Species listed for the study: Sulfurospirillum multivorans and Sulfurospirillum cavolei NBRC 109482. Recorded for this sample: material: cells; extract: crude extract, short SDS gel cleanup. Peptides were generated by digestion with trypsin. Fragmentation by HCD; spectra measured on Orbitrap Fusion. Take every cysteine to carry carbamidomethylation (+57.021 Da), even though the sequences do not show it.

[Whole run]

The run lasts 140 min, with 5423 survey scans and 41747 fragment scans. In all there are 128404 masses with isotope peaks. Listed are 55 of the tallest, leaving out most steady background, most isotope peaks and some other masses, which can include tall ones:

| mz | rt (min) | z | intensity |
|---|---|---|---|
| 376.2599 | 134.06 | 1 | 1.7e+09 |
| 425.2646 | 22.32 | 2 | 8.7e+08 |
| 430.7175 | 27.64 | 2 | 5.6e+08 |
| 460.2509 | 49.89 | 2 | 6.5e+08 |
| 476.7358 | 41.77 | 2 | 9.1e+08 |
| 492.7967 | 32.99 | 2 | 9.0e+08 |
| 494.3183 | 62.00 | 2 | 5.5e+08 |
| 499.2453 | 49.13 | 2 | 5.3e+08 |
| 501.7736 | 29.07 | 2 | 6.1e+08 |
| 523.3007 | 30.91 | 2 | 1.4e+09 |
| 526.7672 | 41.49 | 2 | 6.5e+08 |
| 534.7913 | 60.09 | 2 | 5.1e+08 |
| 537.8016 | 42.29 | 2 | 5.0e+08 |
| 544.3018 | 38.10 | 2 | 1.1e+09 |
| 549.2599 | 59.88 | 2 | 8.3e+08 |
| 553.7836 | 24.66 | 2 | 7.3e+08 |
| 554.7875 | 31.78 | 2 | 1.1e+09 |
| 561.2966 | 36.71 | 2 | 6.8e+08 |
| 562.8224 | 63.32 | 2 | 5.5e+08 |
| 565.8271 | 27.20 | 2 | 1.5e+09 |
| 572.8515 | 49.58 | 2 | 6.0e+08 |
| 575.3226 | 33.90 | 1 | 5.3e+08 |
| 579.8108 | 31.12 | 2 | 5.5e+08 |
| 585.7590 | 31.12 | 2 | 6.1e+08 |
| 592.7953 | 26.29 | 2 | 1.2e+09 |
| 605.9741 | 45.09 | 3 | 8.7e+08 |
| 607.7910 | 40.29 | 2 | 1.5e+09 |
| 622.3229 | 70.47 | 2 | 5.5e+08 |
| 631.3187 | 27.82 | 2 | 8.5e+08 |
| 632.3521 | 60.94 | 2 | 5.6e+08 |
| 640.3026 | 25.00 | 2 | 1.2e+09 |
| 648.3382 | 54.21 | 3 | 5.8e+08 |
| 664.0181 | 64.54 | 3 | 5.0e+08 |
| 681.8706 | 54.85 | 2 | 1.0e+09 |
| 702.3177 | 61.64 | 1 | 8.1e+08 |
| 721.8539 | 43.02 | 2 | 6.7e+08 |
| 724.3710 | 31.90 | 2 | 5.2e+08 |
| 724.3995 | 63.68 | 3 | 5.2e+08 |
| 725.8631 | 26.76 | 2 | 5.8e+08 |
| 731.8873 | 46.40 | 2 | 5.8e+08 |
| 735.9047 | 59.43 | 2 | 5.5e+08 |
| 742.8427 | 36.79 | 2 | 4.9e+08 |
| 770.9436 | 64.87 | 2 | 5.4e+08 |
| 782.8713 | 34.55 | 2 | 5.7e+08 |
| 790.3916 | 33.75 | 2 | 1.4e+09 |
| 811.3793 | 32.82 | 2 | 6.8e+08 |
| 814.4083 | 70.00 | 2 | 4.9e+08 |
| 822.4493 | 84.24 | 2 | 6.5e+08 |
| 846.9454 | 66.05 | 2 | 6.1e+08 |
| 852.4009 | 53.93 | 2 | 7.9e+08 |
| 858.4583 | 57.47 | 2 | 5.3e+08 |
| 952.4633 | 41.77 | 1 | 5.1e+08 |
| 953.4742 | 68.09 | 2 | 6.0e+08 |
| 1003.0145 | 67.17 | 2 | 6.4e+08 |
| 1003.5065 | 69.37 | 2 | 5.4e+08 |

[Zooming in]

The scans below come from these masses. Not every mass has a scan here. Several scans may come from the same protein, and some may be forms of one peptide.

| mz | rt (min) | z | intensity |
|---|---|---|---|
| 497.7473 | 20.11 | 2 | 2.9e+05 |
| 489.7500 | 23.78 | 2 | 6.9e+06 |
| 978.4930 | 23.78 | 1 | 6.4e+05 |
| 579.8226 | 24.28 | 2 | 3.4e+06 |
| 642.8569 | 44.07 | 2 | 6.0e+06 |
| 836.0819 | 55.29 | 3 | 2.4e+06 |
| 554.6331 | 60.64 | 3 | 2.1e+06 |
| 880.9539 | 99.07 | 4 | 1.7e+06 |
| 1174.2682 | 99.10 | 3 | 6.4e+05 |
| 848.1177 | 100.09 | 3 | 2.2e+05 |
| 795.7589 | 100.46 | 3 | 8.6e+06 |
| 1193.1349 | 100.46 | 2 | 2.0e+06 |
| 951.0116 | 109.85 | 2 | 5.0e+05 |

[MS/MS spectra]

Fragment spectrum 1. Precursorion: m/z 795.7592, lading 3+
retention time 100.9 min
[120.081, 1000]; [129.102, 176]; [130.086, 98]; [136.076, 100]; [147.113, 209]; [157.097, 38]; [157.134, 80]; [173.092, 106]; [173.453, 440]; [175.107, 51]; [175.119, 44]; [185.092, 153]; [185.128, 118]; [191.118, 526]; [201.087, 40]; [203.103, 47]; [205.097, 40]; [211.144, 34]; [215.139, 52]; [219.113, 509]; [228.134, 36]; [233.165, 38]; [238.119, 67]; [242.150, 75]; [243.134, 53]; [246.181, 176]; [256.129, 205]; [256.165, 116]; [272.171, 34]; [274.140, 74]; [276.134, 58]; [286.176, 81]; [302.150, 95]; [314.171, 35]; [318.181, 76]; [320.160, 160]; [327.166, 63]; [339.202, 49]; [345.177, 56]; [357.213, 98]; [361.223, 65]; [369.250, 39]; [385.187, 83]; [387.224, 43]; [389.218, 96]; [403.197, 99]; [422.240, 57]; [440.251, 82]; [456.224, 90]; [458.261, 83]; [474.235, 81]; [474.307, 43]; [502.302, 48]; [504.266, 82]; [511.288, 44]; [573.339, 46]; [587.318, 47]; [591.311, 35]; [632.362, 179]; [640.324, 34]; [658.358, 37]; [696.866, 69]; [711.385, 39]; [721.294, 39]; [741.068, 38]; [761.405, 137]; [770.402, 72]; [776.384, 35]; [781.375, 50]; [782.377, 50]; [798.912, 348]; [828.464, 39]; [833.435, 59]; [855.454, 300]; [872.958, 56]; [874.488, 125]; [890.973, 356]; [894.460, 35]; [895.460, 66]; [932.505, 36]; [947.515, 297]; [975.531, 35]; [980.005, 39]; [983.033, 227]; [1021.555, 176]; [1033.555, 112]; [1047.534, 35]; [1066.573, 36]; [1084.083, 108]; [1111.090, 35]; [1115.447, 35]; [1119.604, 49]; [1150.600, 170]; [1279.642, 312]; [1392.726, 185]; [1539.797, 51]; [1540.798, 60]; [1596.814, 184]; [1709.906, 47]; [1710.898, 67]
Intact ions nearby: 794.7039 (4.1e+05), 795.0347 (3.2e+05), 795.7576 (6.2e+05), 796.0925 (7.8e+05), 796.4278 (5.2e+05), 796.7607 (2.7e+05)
Interpretation: FATTALALGFIEEFLEKEEVK
ID confidence: high, 99%
Peak assignments: 120.081 F immonium | 129.102 y1-18 | 130.086 y1-17 | 147.113 y1 | 157.134 internal-AL-28 | 173.092 internal-AT | 175.107 internal-TT-28 | 185.092 internal-TT-18 | 185.128 internal-AL | 191.118 a2 | 203.103 internal-TT | 205.097 internal-GF | 215.139 internal-IE-28 | 219.113 b2 | 242.150 internal-ALG | 243.134 internal-IE | 246.181 y2 | 256.129 internal-ATT-18 | 256.165 internal-ALA | 274.140 internal-ATT | 286.176 internal-TAL | 302.150 b3-18 | 318.181 internal-LGF | 320.160 b3 | 345.177 internal-ATTA | 357.213 y3-18 | 369.250 internal-ALAL | 387.224 internal-TTAL | 389.218 internal-ALGF | 403.197 b4-18 | 474.235 b5-18 | 504.266 y4 | 511.288 y8^2 | 587.318 b6-18 | 632.362 y5 | 640.324 y10^2 | 658.358 b7-18 | 696.866 y11^2 | 761.405 y6 | 770.402 y12^2 | 798.912 y13^2 | 828.464 b9-18 | 855.454 y14^2 | 874.488 y7 | 890.973 y15^2 | 932.505 b17-18^2 | 947.515 y16^2 | 975.531 b10-18 | 983.033 y17^2 | 1021.555 y8 | 1033.555 y18^2 | 1084.083 y19^2 | 1119.604 y20^2 | 1150.600 y9 | 1279.642 y10 | 1392.726 y11 | 1539.797 y12 | 1540.798 y12 isotope | 1596.814 y13 | 1709.906 y14 | 1710.898 y14 isotope

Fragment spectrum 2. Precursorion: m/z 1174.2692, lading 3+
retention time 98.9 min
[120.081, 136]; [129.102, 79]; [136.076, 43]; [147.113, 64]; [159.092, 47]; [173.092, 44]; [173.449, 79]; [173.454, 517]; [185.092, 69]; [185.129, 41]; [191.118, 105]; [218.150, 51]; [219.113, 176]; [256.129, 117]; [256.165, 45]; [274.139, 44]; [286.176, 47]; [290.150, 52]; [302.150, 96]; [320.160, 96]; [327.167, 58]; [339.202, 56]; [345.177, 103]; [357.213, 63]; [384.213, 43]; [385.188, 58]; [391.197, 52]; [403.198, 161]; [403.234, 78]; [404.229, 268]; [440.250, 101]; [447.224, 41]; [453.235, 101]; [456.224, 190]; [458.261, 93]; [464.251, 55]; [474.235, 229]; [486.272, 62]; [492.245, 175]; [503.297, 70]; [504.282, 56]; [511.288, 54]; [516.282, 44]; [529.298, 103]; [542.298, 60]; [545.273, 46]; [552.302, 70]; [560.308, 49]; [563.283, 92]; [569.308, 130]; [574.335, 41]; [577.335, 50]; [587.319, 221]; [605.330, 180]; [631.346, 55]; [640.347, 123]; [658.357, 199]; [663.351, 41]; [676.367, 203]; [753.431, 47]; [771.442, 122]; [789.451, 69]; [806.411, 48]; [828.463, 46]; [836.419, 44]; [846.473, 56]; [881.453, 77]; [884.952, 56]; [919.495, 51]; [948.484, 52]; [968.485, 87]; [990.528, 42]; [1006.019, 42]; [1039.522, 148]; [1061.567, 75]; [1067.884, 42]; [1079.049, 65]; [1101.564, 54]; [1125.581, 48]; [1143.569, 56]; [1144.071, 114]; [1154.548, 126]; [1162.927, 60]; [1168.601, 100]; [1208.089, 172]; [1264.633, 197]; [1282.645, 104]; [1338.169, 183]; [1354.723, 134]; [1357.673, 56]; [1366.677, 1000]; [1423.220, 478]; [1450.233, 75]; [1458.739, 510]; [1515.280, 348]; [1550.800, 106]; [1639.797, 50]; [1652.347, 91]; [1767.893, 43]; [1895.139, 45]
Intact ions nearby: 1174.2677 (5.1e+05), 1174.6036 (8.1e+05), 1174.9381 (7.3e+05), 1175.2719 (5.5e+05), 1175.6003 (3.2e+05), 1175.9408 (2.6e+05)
Against scan 1, this peptide measures about 1135.53 Da heavier. Shared peaks include that scan's b2, b3 and y1. Shifted by that mass, divided by the ion's charge: that scan's y4 to 1639.797 (y15 here), y5 to 1767.893 (y16 here), y8^2 to 1079.049 (y19^2 here), y10^2 to 1208.089 (y21^2 here), y11^2 to 1264.633 (y22^2 here).
Interpretation: FATTALALGFIEEFLEKEEVKDASGSYAVWAK
ID confidence: high, 99%
Peak assignments: 120.081 F immonium | 129.102 y1-18 | 136.076 Y immonium | 147.113 y1 | 159.092 W immonium | 173.092 internal-AT | 185.129 internal-AL | 191.118 a2 | 218.150 y2 | 219.113 b2 | 256.129 internal-ATT-18 | 256.165 internal-ALA | 274.139 internal-ATT | 286.176 internal-TAL | 302.150 b3-18 | 320.160 b3 | 339.202 internal-EVK-18 | 345.177 internal-ATTA | 357.213 internal-EVK | 403.198 b4-18 | 404.229 y3 | 447.224 internal-GFIE | 464.251 a5 | 474.235 b5-18 | 486.272 y4-17 | 492.245 b5 | 503.297 y4 | 574.335 y5 | 577.335 a6 | 587.319 b6-18 | 605.330 b6 | 658.357 b7-18 | 676.367 b7 | 771.442 b8-18 | 789.451 b8 | 828.463 b9-18 | 846.473 b9 | 881.453 y8 | 968.485 y9 | 1006.019 b18^2 | 1039.522 y10 | 1067.884 y29^3 | 1079.049 y19^2 | 1101.564 y30^3 | 1143.569 y20^2 | 1144.071 y20^2 isotope | 1154.548 y11 | 1168.601 prec-17^3 | 1208.089 y21^2 | 1264.633 y22^2 | 1282.645 y12 | 1338.169 y23^2 | 1357.673 y24-18^2 | 1366.677 y24^2 | 1423.220 y25^2 | 1450.233 y26-17^2 | 1458.739 y26^2 | 1515.280 y27^2 | 1550.800 y28^2 | 1639.797 y15 | 1767.893 y16

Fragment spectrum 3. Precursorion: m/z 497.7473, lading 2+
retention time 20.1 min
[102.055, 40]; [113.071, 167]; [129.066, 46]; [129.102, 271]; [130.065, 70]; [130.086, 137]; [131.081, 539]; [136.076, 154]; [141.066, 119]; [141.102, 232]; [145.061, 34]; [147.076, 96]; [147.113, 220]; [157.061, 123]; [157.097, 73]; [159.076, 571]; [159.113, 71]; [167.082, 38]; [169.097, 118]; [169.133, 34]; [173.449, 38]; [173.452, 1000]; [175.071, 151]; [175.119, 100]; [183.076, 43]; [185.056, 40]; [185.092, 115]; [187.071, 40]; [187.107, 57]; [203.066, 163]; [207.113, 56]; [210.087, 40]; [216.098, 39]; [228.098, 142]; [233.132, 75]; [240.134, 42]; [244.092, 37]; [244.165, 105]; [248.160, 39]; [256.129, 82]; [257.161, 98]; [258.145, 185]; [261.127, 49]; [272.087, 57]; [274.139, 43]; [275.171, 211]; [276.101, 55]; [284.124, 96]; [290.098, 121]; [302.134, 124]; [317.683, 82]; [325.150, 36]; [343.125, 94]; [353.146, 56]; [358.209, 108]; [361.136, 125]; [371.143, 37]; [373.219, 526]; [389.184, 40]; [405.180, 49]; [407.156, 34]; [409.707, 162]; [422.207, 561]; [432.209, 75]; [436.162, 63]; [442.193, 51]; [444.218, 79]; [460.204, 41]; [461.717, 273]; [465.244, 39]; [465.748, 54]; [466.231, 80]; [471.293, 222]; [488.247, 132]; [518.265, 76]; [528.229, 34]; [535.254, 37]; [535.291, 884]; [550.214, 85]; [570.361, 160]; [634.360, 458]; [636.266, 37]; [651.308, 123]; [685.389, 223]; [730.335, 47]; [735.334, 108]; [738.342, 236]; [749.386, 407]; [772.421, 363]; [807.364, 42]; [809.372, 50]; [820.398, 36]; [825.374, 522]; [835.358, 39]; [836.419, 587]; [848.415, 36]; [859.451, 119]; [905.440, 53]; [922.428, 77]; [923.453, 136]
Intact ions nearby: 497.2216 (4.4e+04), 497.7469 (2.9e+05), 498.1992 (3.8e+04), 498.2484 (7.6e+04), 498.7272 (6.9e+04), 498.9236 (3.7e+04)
Interpretation: ASSDVLM(+15.99)QK
ID confidence: high, 99%
Peak assignments: 129.102 y1-18 | 130.086 y1-17 | 131.081 a2 | 141.066 b2-18 | 147.076 internal-SS-28 | 147.113 y1 | 157.061 internal-SS-18 | 159.076 b2 | 175.071 internal-SS | 185.056 internal-SD-18 | 203.066 internal-SD | 228.098 b3-18 | 233.132 internal-LM(+15.99)-28 | 257.161 y2-18 | 258.145 y2-17 | 261.127 internal-LM(+15.99) | 272.087 internal-SSD-18 | 275.171 y2 | 276.101 internal-M(+15.99)Q | 284.124 internal-SDV-18 | 290.098 internal-SSD | 302.134 internal-SDV | 317.683 y5^2 | 343.125 b4-18 | 358.209 y3-64 | 361.136 b4 | 389.184 internal-LM(+15.99)Q | 405.180 y3-17 | 409.707 y7-18^2 | 422.207 y3 | 432.209 a5 | 442.193 b5-18 | 460.204 b5 | 465.748 prec-64^2 | 471.293 y4-64 | 518.265 y4-17 | 535.291 y4 | 570.361 y5-64 | 634.360 y5 | 685.389 y6-64 | 749.386 y6 | 772.421 y7-64 | 836.419 y7 | 859.451 y8-64 | 905.440 y8-18 | 923.453 y8
Likely interfering peptide: APSSYDPTR (2+, m/z 497.24): 169.097 b2 | 175.119 y1 | 256.129 b3 | 373.219 y3 | 488.247 y4 | 651.308 y5 | 738.342 y6 | 825.374 y7 | 922.428 y8

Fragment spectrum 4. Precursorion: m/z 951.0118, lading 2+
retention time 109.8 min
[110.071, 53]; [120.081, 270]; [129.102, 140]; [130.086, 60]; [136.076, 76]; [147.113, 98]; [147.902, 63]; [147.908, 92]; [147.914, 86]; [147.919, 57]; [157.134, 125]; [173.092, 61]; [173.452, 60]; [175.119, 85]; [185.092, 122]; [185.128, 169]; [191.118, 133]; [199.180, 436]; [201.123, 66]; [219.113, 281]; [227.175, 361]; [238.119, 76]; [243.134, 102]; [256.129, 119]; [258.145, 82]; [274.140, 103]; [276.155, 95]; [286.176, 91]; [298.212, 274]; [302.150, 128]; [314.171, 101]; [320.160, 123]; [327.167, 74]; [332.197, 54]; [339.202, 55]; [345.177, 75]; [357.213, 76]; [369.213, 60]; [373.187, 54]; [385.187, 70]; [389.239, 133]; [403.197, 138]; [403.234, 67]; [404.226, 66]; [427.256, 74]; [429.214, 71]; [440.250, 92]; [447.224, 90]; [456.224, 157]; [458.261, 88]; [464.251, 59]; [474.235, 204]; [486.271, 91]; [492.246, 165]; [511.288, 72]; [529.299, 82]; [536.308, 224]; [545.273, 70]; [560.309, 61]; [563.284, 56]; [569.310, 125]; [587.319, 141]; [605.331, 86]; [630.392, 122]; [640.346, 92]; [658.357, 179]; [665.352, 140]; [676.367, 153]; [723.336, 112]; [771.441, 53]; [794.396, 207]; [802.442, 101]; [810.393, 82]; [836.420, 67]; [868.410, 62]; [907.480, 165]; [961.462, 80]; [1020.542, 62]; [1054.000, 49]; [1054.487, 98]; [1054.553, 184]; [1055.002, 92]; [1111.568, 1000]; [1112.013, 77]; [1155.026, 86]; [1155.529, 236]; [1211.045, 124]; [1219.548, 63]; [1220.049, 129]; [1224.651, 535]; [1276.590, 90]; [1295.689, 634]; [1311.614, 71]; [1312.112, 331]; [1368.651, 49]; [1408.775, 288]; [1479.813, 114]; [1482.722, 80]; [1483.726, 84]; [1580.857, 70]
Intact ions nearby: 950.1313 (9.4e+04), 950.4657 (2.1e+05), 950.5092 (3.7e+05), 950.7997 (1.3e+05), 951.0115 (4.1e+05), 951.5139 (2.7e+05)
Interpretation: FATTALALGFIEEFLEK at M+1
ID confidence: high, 99%
Peak assignments: 120.081 F immonium | 129.102 y1-18 | 130.086 y1-17 | 147.113 y1 | 157.134 internal-AL-28 | 173.092 internal-AT | 185.128 internal-AL | 191.118 a2 | 219.113 b2 | 243.134 internal-IE | 256.129 internal-ATT-18 | 258.145 y2-18 | 274.140 internal-ATT | 276.155 y2 | 286.176 internal-TAL | 298.212 internal-LAL | 302.150 b3-18 | 320.160 b3 | 345.177 internal-ATTA | 357.213 internal-TALA | 389.239 y3 | 403.197 b4-18 | 447.224 internal-GFIE | 464.251 a5 | 474.235 b5-18 | 492.246 b5 | 536.308 y4 | 587.319 b6-18 | 605.331 b6 | 658.357 b7-18 | 665.352 y5 | 676.367 b7 | 771.441 b8-18 | 794.396 y6 | 907.480 y7 | 1054.553 y8 | 1111.568 y9 | 1224.651 y10 | 1295.689 y11 | 1408.775 y12 | 1479.813 y13 | 1580.857 y14

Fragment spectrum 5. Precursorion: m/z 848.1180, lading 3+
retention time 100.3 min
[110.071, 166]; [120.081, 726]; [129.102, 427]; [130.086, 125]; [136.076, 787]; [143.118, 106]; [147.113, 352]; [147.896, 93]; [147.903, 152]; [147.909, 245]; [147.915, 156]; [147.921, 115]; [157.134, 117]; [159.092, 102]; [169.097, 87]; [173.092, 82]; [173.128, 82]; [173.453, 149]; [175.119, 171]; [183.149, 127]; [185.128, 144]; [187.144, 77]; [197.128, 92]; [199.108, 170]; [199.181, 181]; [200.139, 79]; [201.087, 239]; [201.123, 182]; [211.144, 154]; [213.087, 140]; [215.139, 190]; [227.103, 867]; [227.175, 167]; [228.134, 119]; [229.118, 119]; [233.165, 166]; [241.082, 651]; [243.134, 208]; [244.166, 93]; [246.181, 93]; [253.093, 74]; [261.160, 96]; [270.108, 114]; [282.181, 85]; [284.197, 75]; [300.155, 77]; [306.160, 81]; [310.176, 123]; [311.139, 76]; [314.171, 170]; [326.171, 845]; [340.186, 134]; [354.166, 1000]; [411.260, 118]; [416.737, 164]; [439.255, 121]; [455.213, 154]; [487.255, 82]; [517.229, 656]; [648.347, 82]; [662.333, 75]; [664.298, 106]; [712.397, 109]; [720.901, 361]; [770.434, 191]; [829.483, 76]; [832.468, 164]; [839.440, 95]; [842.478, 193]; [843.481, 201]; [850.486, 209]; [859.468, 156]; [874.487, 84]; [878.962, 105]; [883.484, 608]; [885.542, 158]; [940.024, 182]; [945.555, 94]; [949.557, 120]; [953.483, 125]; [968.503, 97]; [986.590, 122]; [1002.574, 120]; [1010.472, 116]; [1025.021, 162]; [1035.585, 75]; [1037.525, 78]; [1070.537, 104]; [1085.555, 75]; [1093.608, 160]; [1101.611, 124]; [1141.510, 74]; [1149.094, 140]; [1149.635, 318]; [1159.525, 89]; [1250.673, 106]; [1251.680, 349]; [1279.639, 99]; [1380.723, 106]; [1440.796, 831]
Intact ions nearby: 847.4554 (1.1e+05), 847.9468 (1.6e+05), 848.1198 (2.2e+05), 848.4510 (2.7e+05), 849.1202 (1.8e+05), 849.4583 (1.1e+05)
Interpretation: RFATTALALGFIEEFLEKEEVK at M+1
ID confidence: medium, 75%
Peak assignments: 120.081 F immonium | 129.102 y1-18 | 130.086 y1-17 | 147.113 y1 | 246.181 y2 | 416.737 b8^2 | 648.347 b6 | 832.468 b8 | 874.487 y7 | 945.555 b9 | 1002.574 b10 | 1149.635 b11 | 1279.639 y10

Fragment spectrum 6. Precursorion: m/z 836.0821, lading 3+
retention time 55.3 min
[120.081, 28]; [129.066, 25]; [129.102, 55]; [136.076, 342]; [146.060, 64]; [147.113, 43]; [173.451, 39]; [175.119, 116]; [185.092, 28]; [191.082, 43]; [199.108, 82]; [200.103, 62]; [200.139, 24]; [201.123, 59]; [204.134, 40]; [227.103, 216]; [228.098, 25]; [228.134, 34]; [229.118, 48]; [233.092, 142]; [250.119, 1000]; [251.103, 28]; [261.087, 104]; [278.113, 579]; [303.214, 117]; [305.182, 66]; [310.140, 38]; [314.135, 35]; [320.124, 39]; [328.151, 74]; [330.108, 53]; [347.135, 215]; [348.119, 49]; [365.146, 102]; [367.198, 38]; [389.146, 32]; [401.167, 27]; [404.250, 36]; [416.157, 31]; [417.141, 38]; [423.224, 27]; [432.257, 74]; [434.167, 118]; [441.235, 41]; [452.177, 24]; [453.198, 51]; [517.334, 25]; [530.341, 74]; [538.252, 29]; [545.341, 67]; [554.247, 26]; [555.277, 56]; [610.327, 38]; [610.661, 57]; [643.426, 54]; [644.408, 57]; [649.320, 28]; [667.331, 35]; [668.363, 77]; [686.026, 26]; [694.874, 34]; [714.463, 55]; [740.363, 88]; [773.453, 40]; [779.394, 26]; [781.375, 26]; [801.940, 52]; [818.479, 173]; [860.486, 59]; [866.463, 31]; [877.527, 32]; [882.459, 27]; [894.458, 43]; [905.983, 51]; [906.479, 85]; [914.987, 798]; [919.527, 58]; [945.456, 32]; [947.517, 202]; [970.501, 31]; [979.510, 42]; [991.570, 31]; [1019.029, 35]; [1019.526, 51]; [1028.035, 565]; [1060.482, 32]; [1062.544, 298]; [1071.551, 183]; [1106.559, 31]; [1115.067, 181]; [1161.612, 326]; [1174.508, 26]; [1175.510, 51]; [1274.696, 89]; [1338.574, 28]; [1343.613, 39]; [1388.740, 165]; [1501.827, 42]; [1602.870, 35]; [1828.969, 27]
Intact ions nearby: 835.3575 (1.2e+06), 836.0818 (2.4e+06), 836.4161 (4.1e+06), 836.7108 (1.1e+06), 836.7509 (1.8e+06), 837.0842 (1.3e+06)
Interpretation: NYSSPEPETLNIVDSSEVIEKR
ID confidence: high, 99%
Peak assignments: 136.076 Y immonium | 175.119 y1 | 185.092 internal-SP | 199.108 internal-PE-28 | 200.139 internal-LN-28 | 201.123 internal-EV-28 | 227.103 internal-PE | 228.134 internal-LN | 229.118 internal-EV | 233.092 internal-YS-18 | 250.119 a2 | 251.103 internal-YS | 261.087 b2-17 | 278.113 b2 | 303.214 y2 | 310.140 internal-PET-18 | 314.135 internal-SPE | 328.151 internal-PET | 347.135 b3-18 | 348.119 b3-17 | 365.146 b3 | 401.167 internal-SSPE | 432.257 y3 | 434.167 b4-18 | 441.235 internal-PETL | 452.177 b4 | 453.198 internal-PEPE | 545.341 y4 | 554.247 internal-PEPET | 555.277 internal-PETLN | 644.408 y5 | 667.331 internal-PEPETL | 668.363 internal-PETLNI | 694.874 y12^2 | 773.453 y6 | 801.940 y14^2 | 860.486 y7 | 866.463 y15^2 | 905.983 y16-18^2 | 906.479 y16-17^2 | 914.987 y16^2 | 947.517 y8 | 970.501 y17-18^2 | 979.510 y17^2 | 1019.029 y18-18^2 | 1019.526 y18-17^2 | 1028.035 y18^2 | 1062.544 y9 | 1071.551 y19^2 | 1106.559 y20-17^2 | 1115.067 y20^2 | 1161.612 y10 | 1274.696 y11 | 1388.740 y12 | 1501.827 y13 | 1602.870 y14 | 1828.969 y16

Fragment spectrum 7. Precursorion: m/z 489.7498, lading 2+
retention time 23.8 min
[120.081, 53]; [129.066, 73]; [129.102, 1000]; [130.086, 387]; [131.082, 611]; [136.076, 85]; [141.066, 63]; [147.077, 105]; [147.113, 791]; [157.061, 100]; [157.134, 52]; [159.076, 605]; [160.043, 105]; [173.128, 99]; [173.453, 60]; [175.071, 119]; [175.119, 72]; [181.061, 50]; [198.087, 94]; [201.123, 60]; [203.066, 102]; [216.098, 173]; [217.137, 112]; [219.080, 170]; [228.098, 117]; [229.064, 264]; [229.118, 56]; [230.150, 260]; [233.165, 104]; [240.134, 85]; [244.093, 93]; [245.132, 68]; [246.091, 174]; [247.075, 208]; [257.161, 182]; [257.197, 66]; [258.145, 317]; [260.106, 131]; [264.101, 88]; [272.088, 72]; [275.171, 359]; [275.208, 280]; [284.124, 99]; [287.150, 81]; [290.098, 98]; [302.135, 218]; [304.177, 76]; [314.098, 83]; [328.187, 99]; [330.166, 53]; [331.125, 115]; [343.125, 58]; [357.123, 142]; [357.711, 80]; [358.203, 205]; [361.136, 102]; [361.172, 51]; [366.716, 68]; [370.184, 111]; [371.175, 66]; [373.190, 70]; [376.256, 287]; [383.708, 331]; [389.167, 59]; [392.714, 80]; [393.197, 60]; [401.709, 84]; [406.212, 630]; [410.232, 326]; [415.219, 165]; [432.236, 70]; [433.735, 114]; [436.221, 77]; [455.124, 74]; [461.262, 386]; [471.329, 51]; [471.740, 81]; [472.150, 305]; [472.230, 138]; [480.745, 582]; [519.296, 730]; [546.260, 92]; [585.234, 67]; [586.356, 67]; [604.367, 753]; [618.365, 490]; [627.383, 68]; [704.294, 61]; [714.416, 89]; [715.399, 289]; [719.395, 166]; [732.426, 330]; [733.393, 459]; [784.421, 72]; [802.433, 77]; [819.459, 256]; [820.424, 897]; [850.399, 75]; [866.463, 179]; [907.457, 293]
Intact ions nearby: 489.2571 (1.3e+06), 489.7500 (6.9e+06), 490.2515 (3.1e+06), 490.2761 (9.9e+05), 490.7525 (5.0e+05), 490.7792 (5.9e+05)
Against scan 3, the neutral mass is about 16.00 Da lighter. Recurring here: scan 3's b2, b4, y1 and y2. Shifted by that mass: that scan's y3 to 406.212, y4 to 519.296, y5 to 618.365, y6 to 733.393, y7 to 820.424.
Interpretation: ASSDVLMQK
ID confidence: high, 99%
Peak assignments: 129.102 y1-18 | 130.086 y1-17 | 131.082 a2 | 141.066 b2-18 | 147.113 y1 | 159.076 b2 | 228.098 b3-18 | 257.161 y2-18 | 258.145 y2-17 | 272.088 internal-SSD-18 | 275.171 y2 | 284.124 internal-SDV-18 | 290.098 internal-SSD | 302.135 internal-SDV | 328.187 internal-DVL | 343.125 b4-18 | 361.136 b4 | 373.190 internal-LMQ | 389.167 internal-SSDV | 401.709 y7-18^2 | 406.212 y3 | 415.219 internal-SDVL | 480.745 prec-18^2 | 519.296 y4 | 618.365 y5 | 733.393 y6 | 820.424 y7 | 907.457 y8

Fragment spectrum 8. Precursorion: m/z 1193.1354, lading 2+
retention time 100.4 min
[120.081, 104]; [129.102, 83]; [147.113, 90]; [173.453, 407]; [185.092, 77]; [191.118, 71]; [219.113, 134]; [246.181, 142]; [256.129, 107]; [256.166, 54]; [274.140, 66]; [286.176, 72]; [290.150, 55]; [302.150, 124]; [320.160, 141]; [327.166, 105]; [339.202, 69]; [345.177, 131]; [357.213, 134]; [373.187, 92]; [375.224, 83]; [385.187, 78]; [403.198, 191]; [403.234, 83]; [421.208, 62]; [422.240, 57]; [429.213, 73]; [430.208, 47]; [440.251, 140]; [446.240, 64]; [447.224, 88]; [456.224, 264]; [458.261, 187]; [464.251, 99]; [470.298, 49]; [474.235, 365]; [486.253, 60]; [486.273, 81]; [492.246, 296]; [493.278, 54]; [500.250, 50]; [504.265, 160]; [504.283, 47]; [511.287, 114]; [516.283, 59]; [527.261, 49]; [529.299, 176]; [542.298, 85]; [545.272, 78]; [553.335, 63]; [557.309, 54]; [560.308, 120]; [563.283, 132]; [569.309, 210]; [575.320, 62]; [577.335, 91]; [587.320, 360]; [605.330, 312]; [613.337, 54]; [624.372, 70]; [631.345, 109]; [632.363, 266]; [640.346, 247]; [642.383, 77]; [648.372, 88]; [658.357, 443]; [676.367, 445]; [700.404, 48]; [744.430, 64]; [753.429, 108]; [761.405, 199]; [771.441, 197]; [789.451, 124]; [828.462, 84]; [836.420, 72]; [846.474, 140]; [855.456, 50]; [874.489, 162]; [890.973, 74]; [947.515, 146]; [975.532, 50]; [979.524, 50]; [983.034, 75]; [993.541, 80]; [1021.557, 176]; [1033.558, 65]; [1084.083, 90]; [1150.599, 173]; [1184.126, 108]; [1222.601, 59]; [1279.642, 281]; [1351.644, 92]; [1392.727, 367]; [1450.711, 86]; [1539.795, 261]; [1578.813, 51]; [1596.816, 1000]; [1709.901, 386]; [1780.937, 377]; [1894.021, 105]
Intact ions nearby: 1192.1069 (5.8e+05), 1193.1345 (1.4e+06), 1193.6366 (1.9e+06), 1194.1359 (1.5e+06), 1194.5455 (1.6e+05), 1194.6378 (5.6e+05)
Same neutral mass as scan 1, in a different charge state. Shared peaks include that scan's y13, y14, y14^2, y15^2, y16^2, y17^2, y18^2 and y19^2.
Interpretation: FATTALALGFIEEFLEKEEVK
ID confidence: high, 99%
Peak assignments: 120.081 F immonium | 129.102 y1-18 | 147.113 y1 | 191.118 a2 | 219.113 b2 | 246.181 y2 | 256.129 internal-ATT-18 | 256.166 internal-ALA | 274.140 internal-ATT | 286.176 internal-TAL | 302.150 b3-18 | 320.160 b3 | 345.177 internal-ATTA | 357.213 y3-18 | 375.224 y3 | 403.198 b4-18 | 421.208 b4 | 447.224 internal-GFIE | 464.251 a5 | 474.235 b5-18 | 486.253 y4-18 | 492.246 b5 | 504.265 y4 | 577.335 a6 | 587.320 b6-18 | 605.330 b6 | 632.363 y5 | 648.372 a7 | 658.357 b7-18 | 676.367 b7 | 761.405 y6 | 771.441 b8-18 | 789.451 b8 | 828.462 b9-18 | 846.474 b9 | 855.456 y14^2 | 874.489 y7 | 890.973 y15^2 | 947.515 y16^2 | 975.532 b10-18 | 983.034 y17^2 | 993.541 b10 | 1021.557 y8 | 1033.558 y18^2 | 1084.083 y19^2 | 1150.599 y9 | 1184.126 prec-18^2 | 1279.642 y10 | 1392.727 y11 | 1539.795 y12 | 1578.813 y13-18 | 1596.816 y13 | 1709.901 y14 | 1780.937 y15 | 1894.021 y16

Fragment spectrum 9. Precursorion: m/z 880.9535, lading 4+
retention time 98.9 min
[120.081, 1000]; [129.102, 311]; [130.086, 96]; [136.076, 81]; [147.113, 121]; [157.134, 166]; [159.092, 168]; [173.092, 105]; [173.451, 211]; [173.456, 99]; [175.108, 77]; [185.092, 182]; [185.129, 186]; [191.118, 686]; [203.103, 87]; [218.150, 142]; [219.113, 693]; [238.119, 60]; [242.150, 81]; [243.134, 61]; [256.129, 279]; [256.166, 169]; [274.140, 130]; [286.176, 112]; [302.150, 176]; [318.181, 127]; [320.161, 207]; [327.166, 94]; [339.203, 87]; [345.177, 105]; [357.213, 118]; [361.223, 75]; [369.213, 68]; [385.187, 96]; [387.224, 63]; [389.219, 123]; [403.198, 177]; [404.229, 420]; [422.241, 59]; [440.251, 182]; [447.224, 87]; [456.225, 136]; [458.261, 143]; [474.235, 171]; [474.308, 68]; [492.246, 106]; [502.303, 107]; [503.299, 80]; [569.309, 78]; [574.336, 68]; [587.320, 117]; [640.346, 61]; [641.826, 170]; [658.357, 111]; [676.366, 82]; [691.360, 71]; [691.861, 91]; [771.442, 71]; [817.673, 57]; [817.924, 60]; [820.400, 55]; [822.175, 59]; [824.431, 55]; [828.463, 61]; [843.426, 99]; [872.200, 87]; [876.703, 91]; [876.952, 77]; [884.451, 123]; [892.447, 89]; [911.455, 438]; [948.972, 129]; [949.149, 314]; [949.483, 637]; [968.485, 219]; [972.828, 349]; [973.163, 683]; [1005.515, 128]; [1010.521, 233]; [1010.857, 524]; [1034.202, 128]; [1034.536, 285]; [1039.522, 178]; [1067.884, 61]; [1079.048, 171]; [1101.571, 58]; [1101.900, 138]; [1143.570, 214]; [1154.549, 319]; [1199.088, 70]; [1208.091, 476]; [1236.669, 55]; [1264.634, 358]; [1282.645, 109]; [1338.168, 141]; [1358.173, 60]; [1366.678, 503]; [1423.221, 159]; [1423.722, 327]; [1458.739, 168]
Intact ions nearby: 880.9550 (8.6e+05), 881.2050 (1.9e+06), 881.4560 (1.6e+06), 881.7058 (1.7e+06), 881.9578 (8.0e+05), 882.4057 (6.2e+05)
The same neutral mass as scan 2, in a different charge state and at about the same time. Recurring here: scan 2's y21^2, y22^2, y23^2, y24^2, y25^2, y26^2, y29^3 and y30^3.
Interpretation: FATTALALGFIEEFLEKEEVKDASGSYAVWAK
ID confidence: high, 99%
Peak assignments: 120.081 F immonium | 129.102 y1-18 | 130.086 y1-17 | 136.076 Y immonium | 147.113 y1 | 157.134 internal-AL-28 | 159.092 W immonium | 173.092 internal-AT | 175.108 internal-TT-28 | 185.092 internal-TT-18 | 185.129 internal-AL | 191.118 a2 | 203.103 internal-TT | 218.150 y2 | 219.113 b2 | 242.150 internal-ALG | 243.134 internal-IE | 256.129 internal-ATT-18 | 256.166 internal-ALA | 274.140 internal-ATT | 286.176 internal-TAL | 302.150 b3-18 | 318.181 internal-LGF | 320.161 b3 | 339.203 internal-EVK-18 | 345.177 internal-ATTA | 357.213 internal-EVK | 387.224 internal-TTAL | 389.219 internal-ALGF | 403.198 b4-18 | 404.229 y3 | 447.224 internal-GFIE | 474.235 b5-18 | 492.246 b5 | 503.299 y4 | 574.336 y5 | 587.320 b6-18 | 641.826 y12^2 | 658.357 b7-18 | 676.366 b7 | 691.360 y13^2 | 691.861 y13^2 isotope | 771.442 b8-18 | 820.400 y15^2 | 824.431 y7 | 828.463 b9-18 | 843.426 y22^3 | 876.703 prec-17^4 | 876.952 prec-17^4 isotope | 884.451 y16^2 | 892.447 y23^3 | 911.455 y24^3 | 948.972 y17^2 | 949.149 y25^3 | 949.483 y25^3 isotope | 968.485 y9 | 972.828 y26^3 | 973.163 y26^3 isotope | 1005.515 y18^2 | 1010.521 y27^3 | 1010.857 y27^3 isotope | 1034.202 y28^3 | 1034.536 y28^3 isotope | 1039.522 y10 | 1067.884 y29^3 | 1079.048 y19^2 | 1101.571 y30^3 | 1101.900 y30^3 isotope | 1143.570 y20^2 | 1154.549 y11 | 1199.088 y21-18^2 | 1208.091 y21^2 | 1264.634 y22^2 | 1282.645 y12 | 1338.168 y23^2 | 1358.173 y24-17^2 | 1366.678 y24^2 | 1423.221 y25^2 | 1423.722 y25^2 isotope | 1458.739 y26^2

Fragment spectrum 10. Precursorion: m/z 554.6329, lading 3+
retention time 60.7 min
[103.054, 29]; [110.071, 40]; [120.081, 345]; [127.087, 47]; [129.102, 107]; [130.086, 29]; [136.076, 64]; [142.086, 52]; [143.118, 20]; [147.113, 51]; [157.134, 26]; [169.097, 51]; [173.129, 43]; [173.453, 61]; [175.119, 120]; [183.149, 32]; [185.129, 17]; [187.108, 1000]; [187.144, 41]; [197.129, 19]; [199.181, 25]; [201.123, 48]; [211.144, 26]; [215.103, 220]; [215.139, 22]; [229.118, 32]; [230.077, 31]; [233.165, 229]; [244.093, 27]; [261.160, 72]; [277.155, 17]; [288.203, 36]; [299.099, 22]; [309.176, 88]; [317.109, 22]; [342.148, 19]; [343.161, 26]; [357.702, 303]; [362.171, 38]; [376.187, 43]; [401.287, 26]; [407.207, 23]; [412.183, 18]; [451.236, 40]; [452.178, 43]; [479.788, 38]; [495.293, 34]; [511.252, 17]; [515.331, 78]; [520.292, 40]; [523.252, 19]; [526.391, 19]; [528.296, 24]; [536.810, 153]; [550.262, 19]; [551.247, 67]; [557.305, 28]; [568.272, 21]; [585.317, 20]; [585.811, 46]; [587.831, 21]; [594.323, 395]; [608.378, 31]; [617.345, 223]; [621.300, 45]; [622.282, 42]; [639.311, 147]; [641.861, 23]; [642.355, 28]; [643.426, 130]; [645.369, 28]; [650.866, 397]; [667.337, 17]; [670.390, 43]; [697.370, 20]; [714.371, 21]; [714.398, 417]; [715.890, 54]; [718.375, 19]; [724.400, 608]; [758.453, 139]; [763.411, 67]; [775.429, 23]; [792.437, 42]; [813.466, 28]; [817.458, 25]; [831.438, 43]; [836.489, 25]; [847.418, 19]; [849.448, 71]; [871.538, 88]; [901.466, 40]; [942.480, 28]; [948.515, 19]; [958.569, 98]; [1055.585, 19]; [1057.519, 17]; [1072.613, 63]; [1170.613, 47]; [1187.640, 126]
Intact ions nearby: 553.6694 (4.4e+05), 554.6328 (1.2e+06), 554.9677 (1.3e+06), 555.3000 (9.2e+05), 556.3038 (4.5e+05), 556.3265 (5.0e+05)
Interpretation: DVFLDNSLDKNLIR
ID confidence: high, 99%
Peak assignments: 120.081 F immonium | 173.129 internal-SL-28 | 175.119 y1 | 187.108 a2 | 201.123 internal-SL | 215.103 b2 | 229.118 internal-LD | 230.077 internal-DN | 233.165 internal-FL-28 | 261.160 internal-FL | 288.203 y2 | 299.099 internal-DNS-18 | 317.109 internal-DNS | 343.161 internal-LDN | 362.171 b3 | 376.187 internal-FLD | 401.287 y3 | 479.788 y8^2 | 515.331 y4 | 528.296 y9-17^2 | 536.810 y9^2 | 585.317 y10-18^2 | 585.811 y10-17^2 | 594.323 y10^2 | 641.861 y11-18^2 | 642.355 y11-17^2 | 643.426 y5 | 650.866 y11^2 | 715.890 y12-17^2 | 724.400 y12^2 | 758.453 y6 | 871.538 y7 | 958.569 y8 | 1055.585 y9-17 | 1072.613 y9 | 1170.613 y10-17 | 1187.640 y10

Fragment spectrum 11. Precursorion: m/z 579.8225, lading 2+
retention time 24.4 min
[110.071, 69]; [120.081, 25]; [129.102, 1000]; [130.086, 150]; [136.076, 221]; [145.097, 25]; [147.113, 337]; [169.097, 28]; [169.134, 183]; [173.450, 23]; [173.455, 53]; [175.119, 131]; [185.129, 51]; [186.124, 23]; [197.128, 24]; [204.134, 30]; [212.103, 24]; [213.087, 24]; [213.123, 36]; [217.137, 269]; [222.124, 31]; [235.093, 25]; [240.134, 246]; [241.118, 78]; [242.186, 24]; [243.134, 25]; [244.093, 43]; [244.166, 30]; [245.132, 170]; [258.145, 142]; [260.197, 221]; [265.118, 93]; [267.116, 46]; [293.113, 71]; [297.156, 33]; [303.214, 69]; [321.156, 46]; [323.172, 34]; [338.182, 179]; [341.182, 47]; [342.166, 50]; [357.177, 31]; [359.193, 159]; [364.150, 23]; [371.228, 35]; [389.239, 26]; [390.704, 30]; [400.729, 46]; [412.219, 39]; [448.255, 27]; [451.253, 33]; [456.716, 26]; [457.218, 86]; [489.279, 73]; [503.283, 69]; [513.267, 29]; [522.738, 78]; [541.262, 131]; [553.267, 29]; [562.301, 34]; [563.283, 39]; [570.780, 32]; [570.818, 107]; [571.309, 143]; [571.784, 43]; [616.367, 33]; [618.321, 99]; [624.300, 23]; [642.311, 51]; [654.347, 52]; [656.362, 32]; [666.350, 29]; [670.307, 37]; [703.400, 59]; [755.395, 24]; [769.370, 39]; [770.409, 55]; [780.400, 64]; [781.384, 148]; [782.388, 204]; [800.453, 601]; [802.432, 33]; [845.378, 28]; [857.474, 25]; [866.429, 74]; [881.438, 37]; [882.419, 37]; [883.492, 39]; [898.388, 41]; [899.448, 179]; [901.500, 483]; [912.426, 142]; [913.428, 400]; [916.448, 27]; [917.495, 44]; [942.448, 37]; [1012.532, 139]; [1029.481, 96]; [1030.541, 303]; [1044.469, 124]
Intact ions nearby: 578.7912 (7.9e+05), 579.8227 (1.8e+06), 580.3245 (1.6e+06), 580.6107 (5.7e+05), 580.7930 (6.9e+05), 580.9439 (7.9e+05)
Interpretation: KETPSLNEIK
ID confidence: high, 99%
Peak assignments: 129.102 y1-18 | 130.086 y1-17 | 147.113 y1 | 240.134 b2-18 | 241.118 b2-17 | 242.186 y2-18 | 243.134 internal-EI | 244.093 internal-NE | 258.145 b2 | 260.197 y2 | 341.182 b3-18 | 342.166 b3-17 | 357.177 internal-LNE | 359.193 b3 | 371.228 y3-18 | 389.239 y3 | 400.729 y7^2 | 412.219 internal-PSLN | 451.253 y8^2 | 503.283 y4 | 541.262 internal-PSLNE | 570.818 prec-18^2 | 571.309 prec-17^2 | 616.367 y5 | 654.347 internal-PSLNEI | 656.362 b6 | 703.400 y6 | 770.409 b7 | 800.453 y7 | 881.438 b8-18 | 882.419 b8-17 | 883.492 y8-18 | 899.448 b8 | 901.500 y8 | 1012.532 b9 | 1030.541 y9
Likely interfering peptide: IMMYEGEKR (2+, m/z 578.78): 175.119 y1 | 245.132 b2 | 303.214 y2 | 489.279 y4 | 618.321 y5 | 781.384 y6 | 912.426 y7

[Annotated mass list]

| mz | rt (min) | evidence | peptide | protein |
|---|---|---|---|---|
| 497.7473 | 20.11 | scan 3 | ASSDVLM(+15.99)QK | Divergent polysaccharide deacetylase family protein (A0AA86E217) |
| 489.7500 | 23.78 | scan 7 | ASSDVLMQK | Divergent polysaccharide deacetylase family protein (A0AA86E217) |
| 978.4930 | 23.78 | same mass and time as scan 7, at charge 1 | ASSDVLMQK | Divergent polysaccharide deacetylase family protein (A0AA86E217) |
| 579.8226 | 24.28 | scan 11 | KETPSLNEIK | Divergent polysaccharide deacetylase family protein (A0AA86E217) |
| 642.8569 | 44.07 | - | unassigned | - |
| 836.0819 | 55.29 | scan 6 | NYSSPEPETLNIVDSSEVIEKR | Divergent polysaccharide deacetylase family protein (A0AA86E217) |
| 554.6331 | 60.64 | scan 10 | DVFLDNSLDKNLIR | Divergent polysaccharide deacetylase family protein (A0AA86E217) |
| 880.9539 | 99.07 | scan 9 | FATTALALGFIEEFLEKEEVKDASGSYAVWAK | YkgG-like protein (A0AA86DXW8) |
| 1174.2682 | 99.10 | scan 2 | FATTALALGFIEEFLEKEEVKDASGSYAVWAK | YkgG-like protein (A0AA86DXW8) |
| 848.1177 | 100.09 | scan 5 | RFATTALALGFIEEFLEKEEVK at M+1 (uncertain) | YkgG-like protein (A0AA86DXW8), if the peptide is right |
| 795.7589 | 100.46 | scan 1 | FATTALALGFIEEFLEKEEVK | YkgG-like protein (A0AA86DXW8) |
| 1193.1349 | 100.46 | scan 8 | FATTALALGFIEEFLEKEEVK | YkgG-like protein (A0AA86DXW8) |
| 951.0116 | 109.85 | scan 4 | FATTALALGFIEEFLEK at M+1 | YkgG-like protein (A0AA86DXW8) |

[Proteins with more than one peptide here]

- Scans 1, 2, 4, 8 and 9: 3 peptides of YkgG-like protein (SMUL_1317, A0AA86DXW8). These scans cover residues 20-51 of its 187 residues. Scan 5 may belong here too.
- Scans 3, 6, 7, 10 and 11: 4 peptides of Divergent polysaccharide deacetylase family protein (SMUL_1106, A0AA86E217). These scans cover residues 12-21, 65-73, 227-248 and 317-330 of its 378 residues.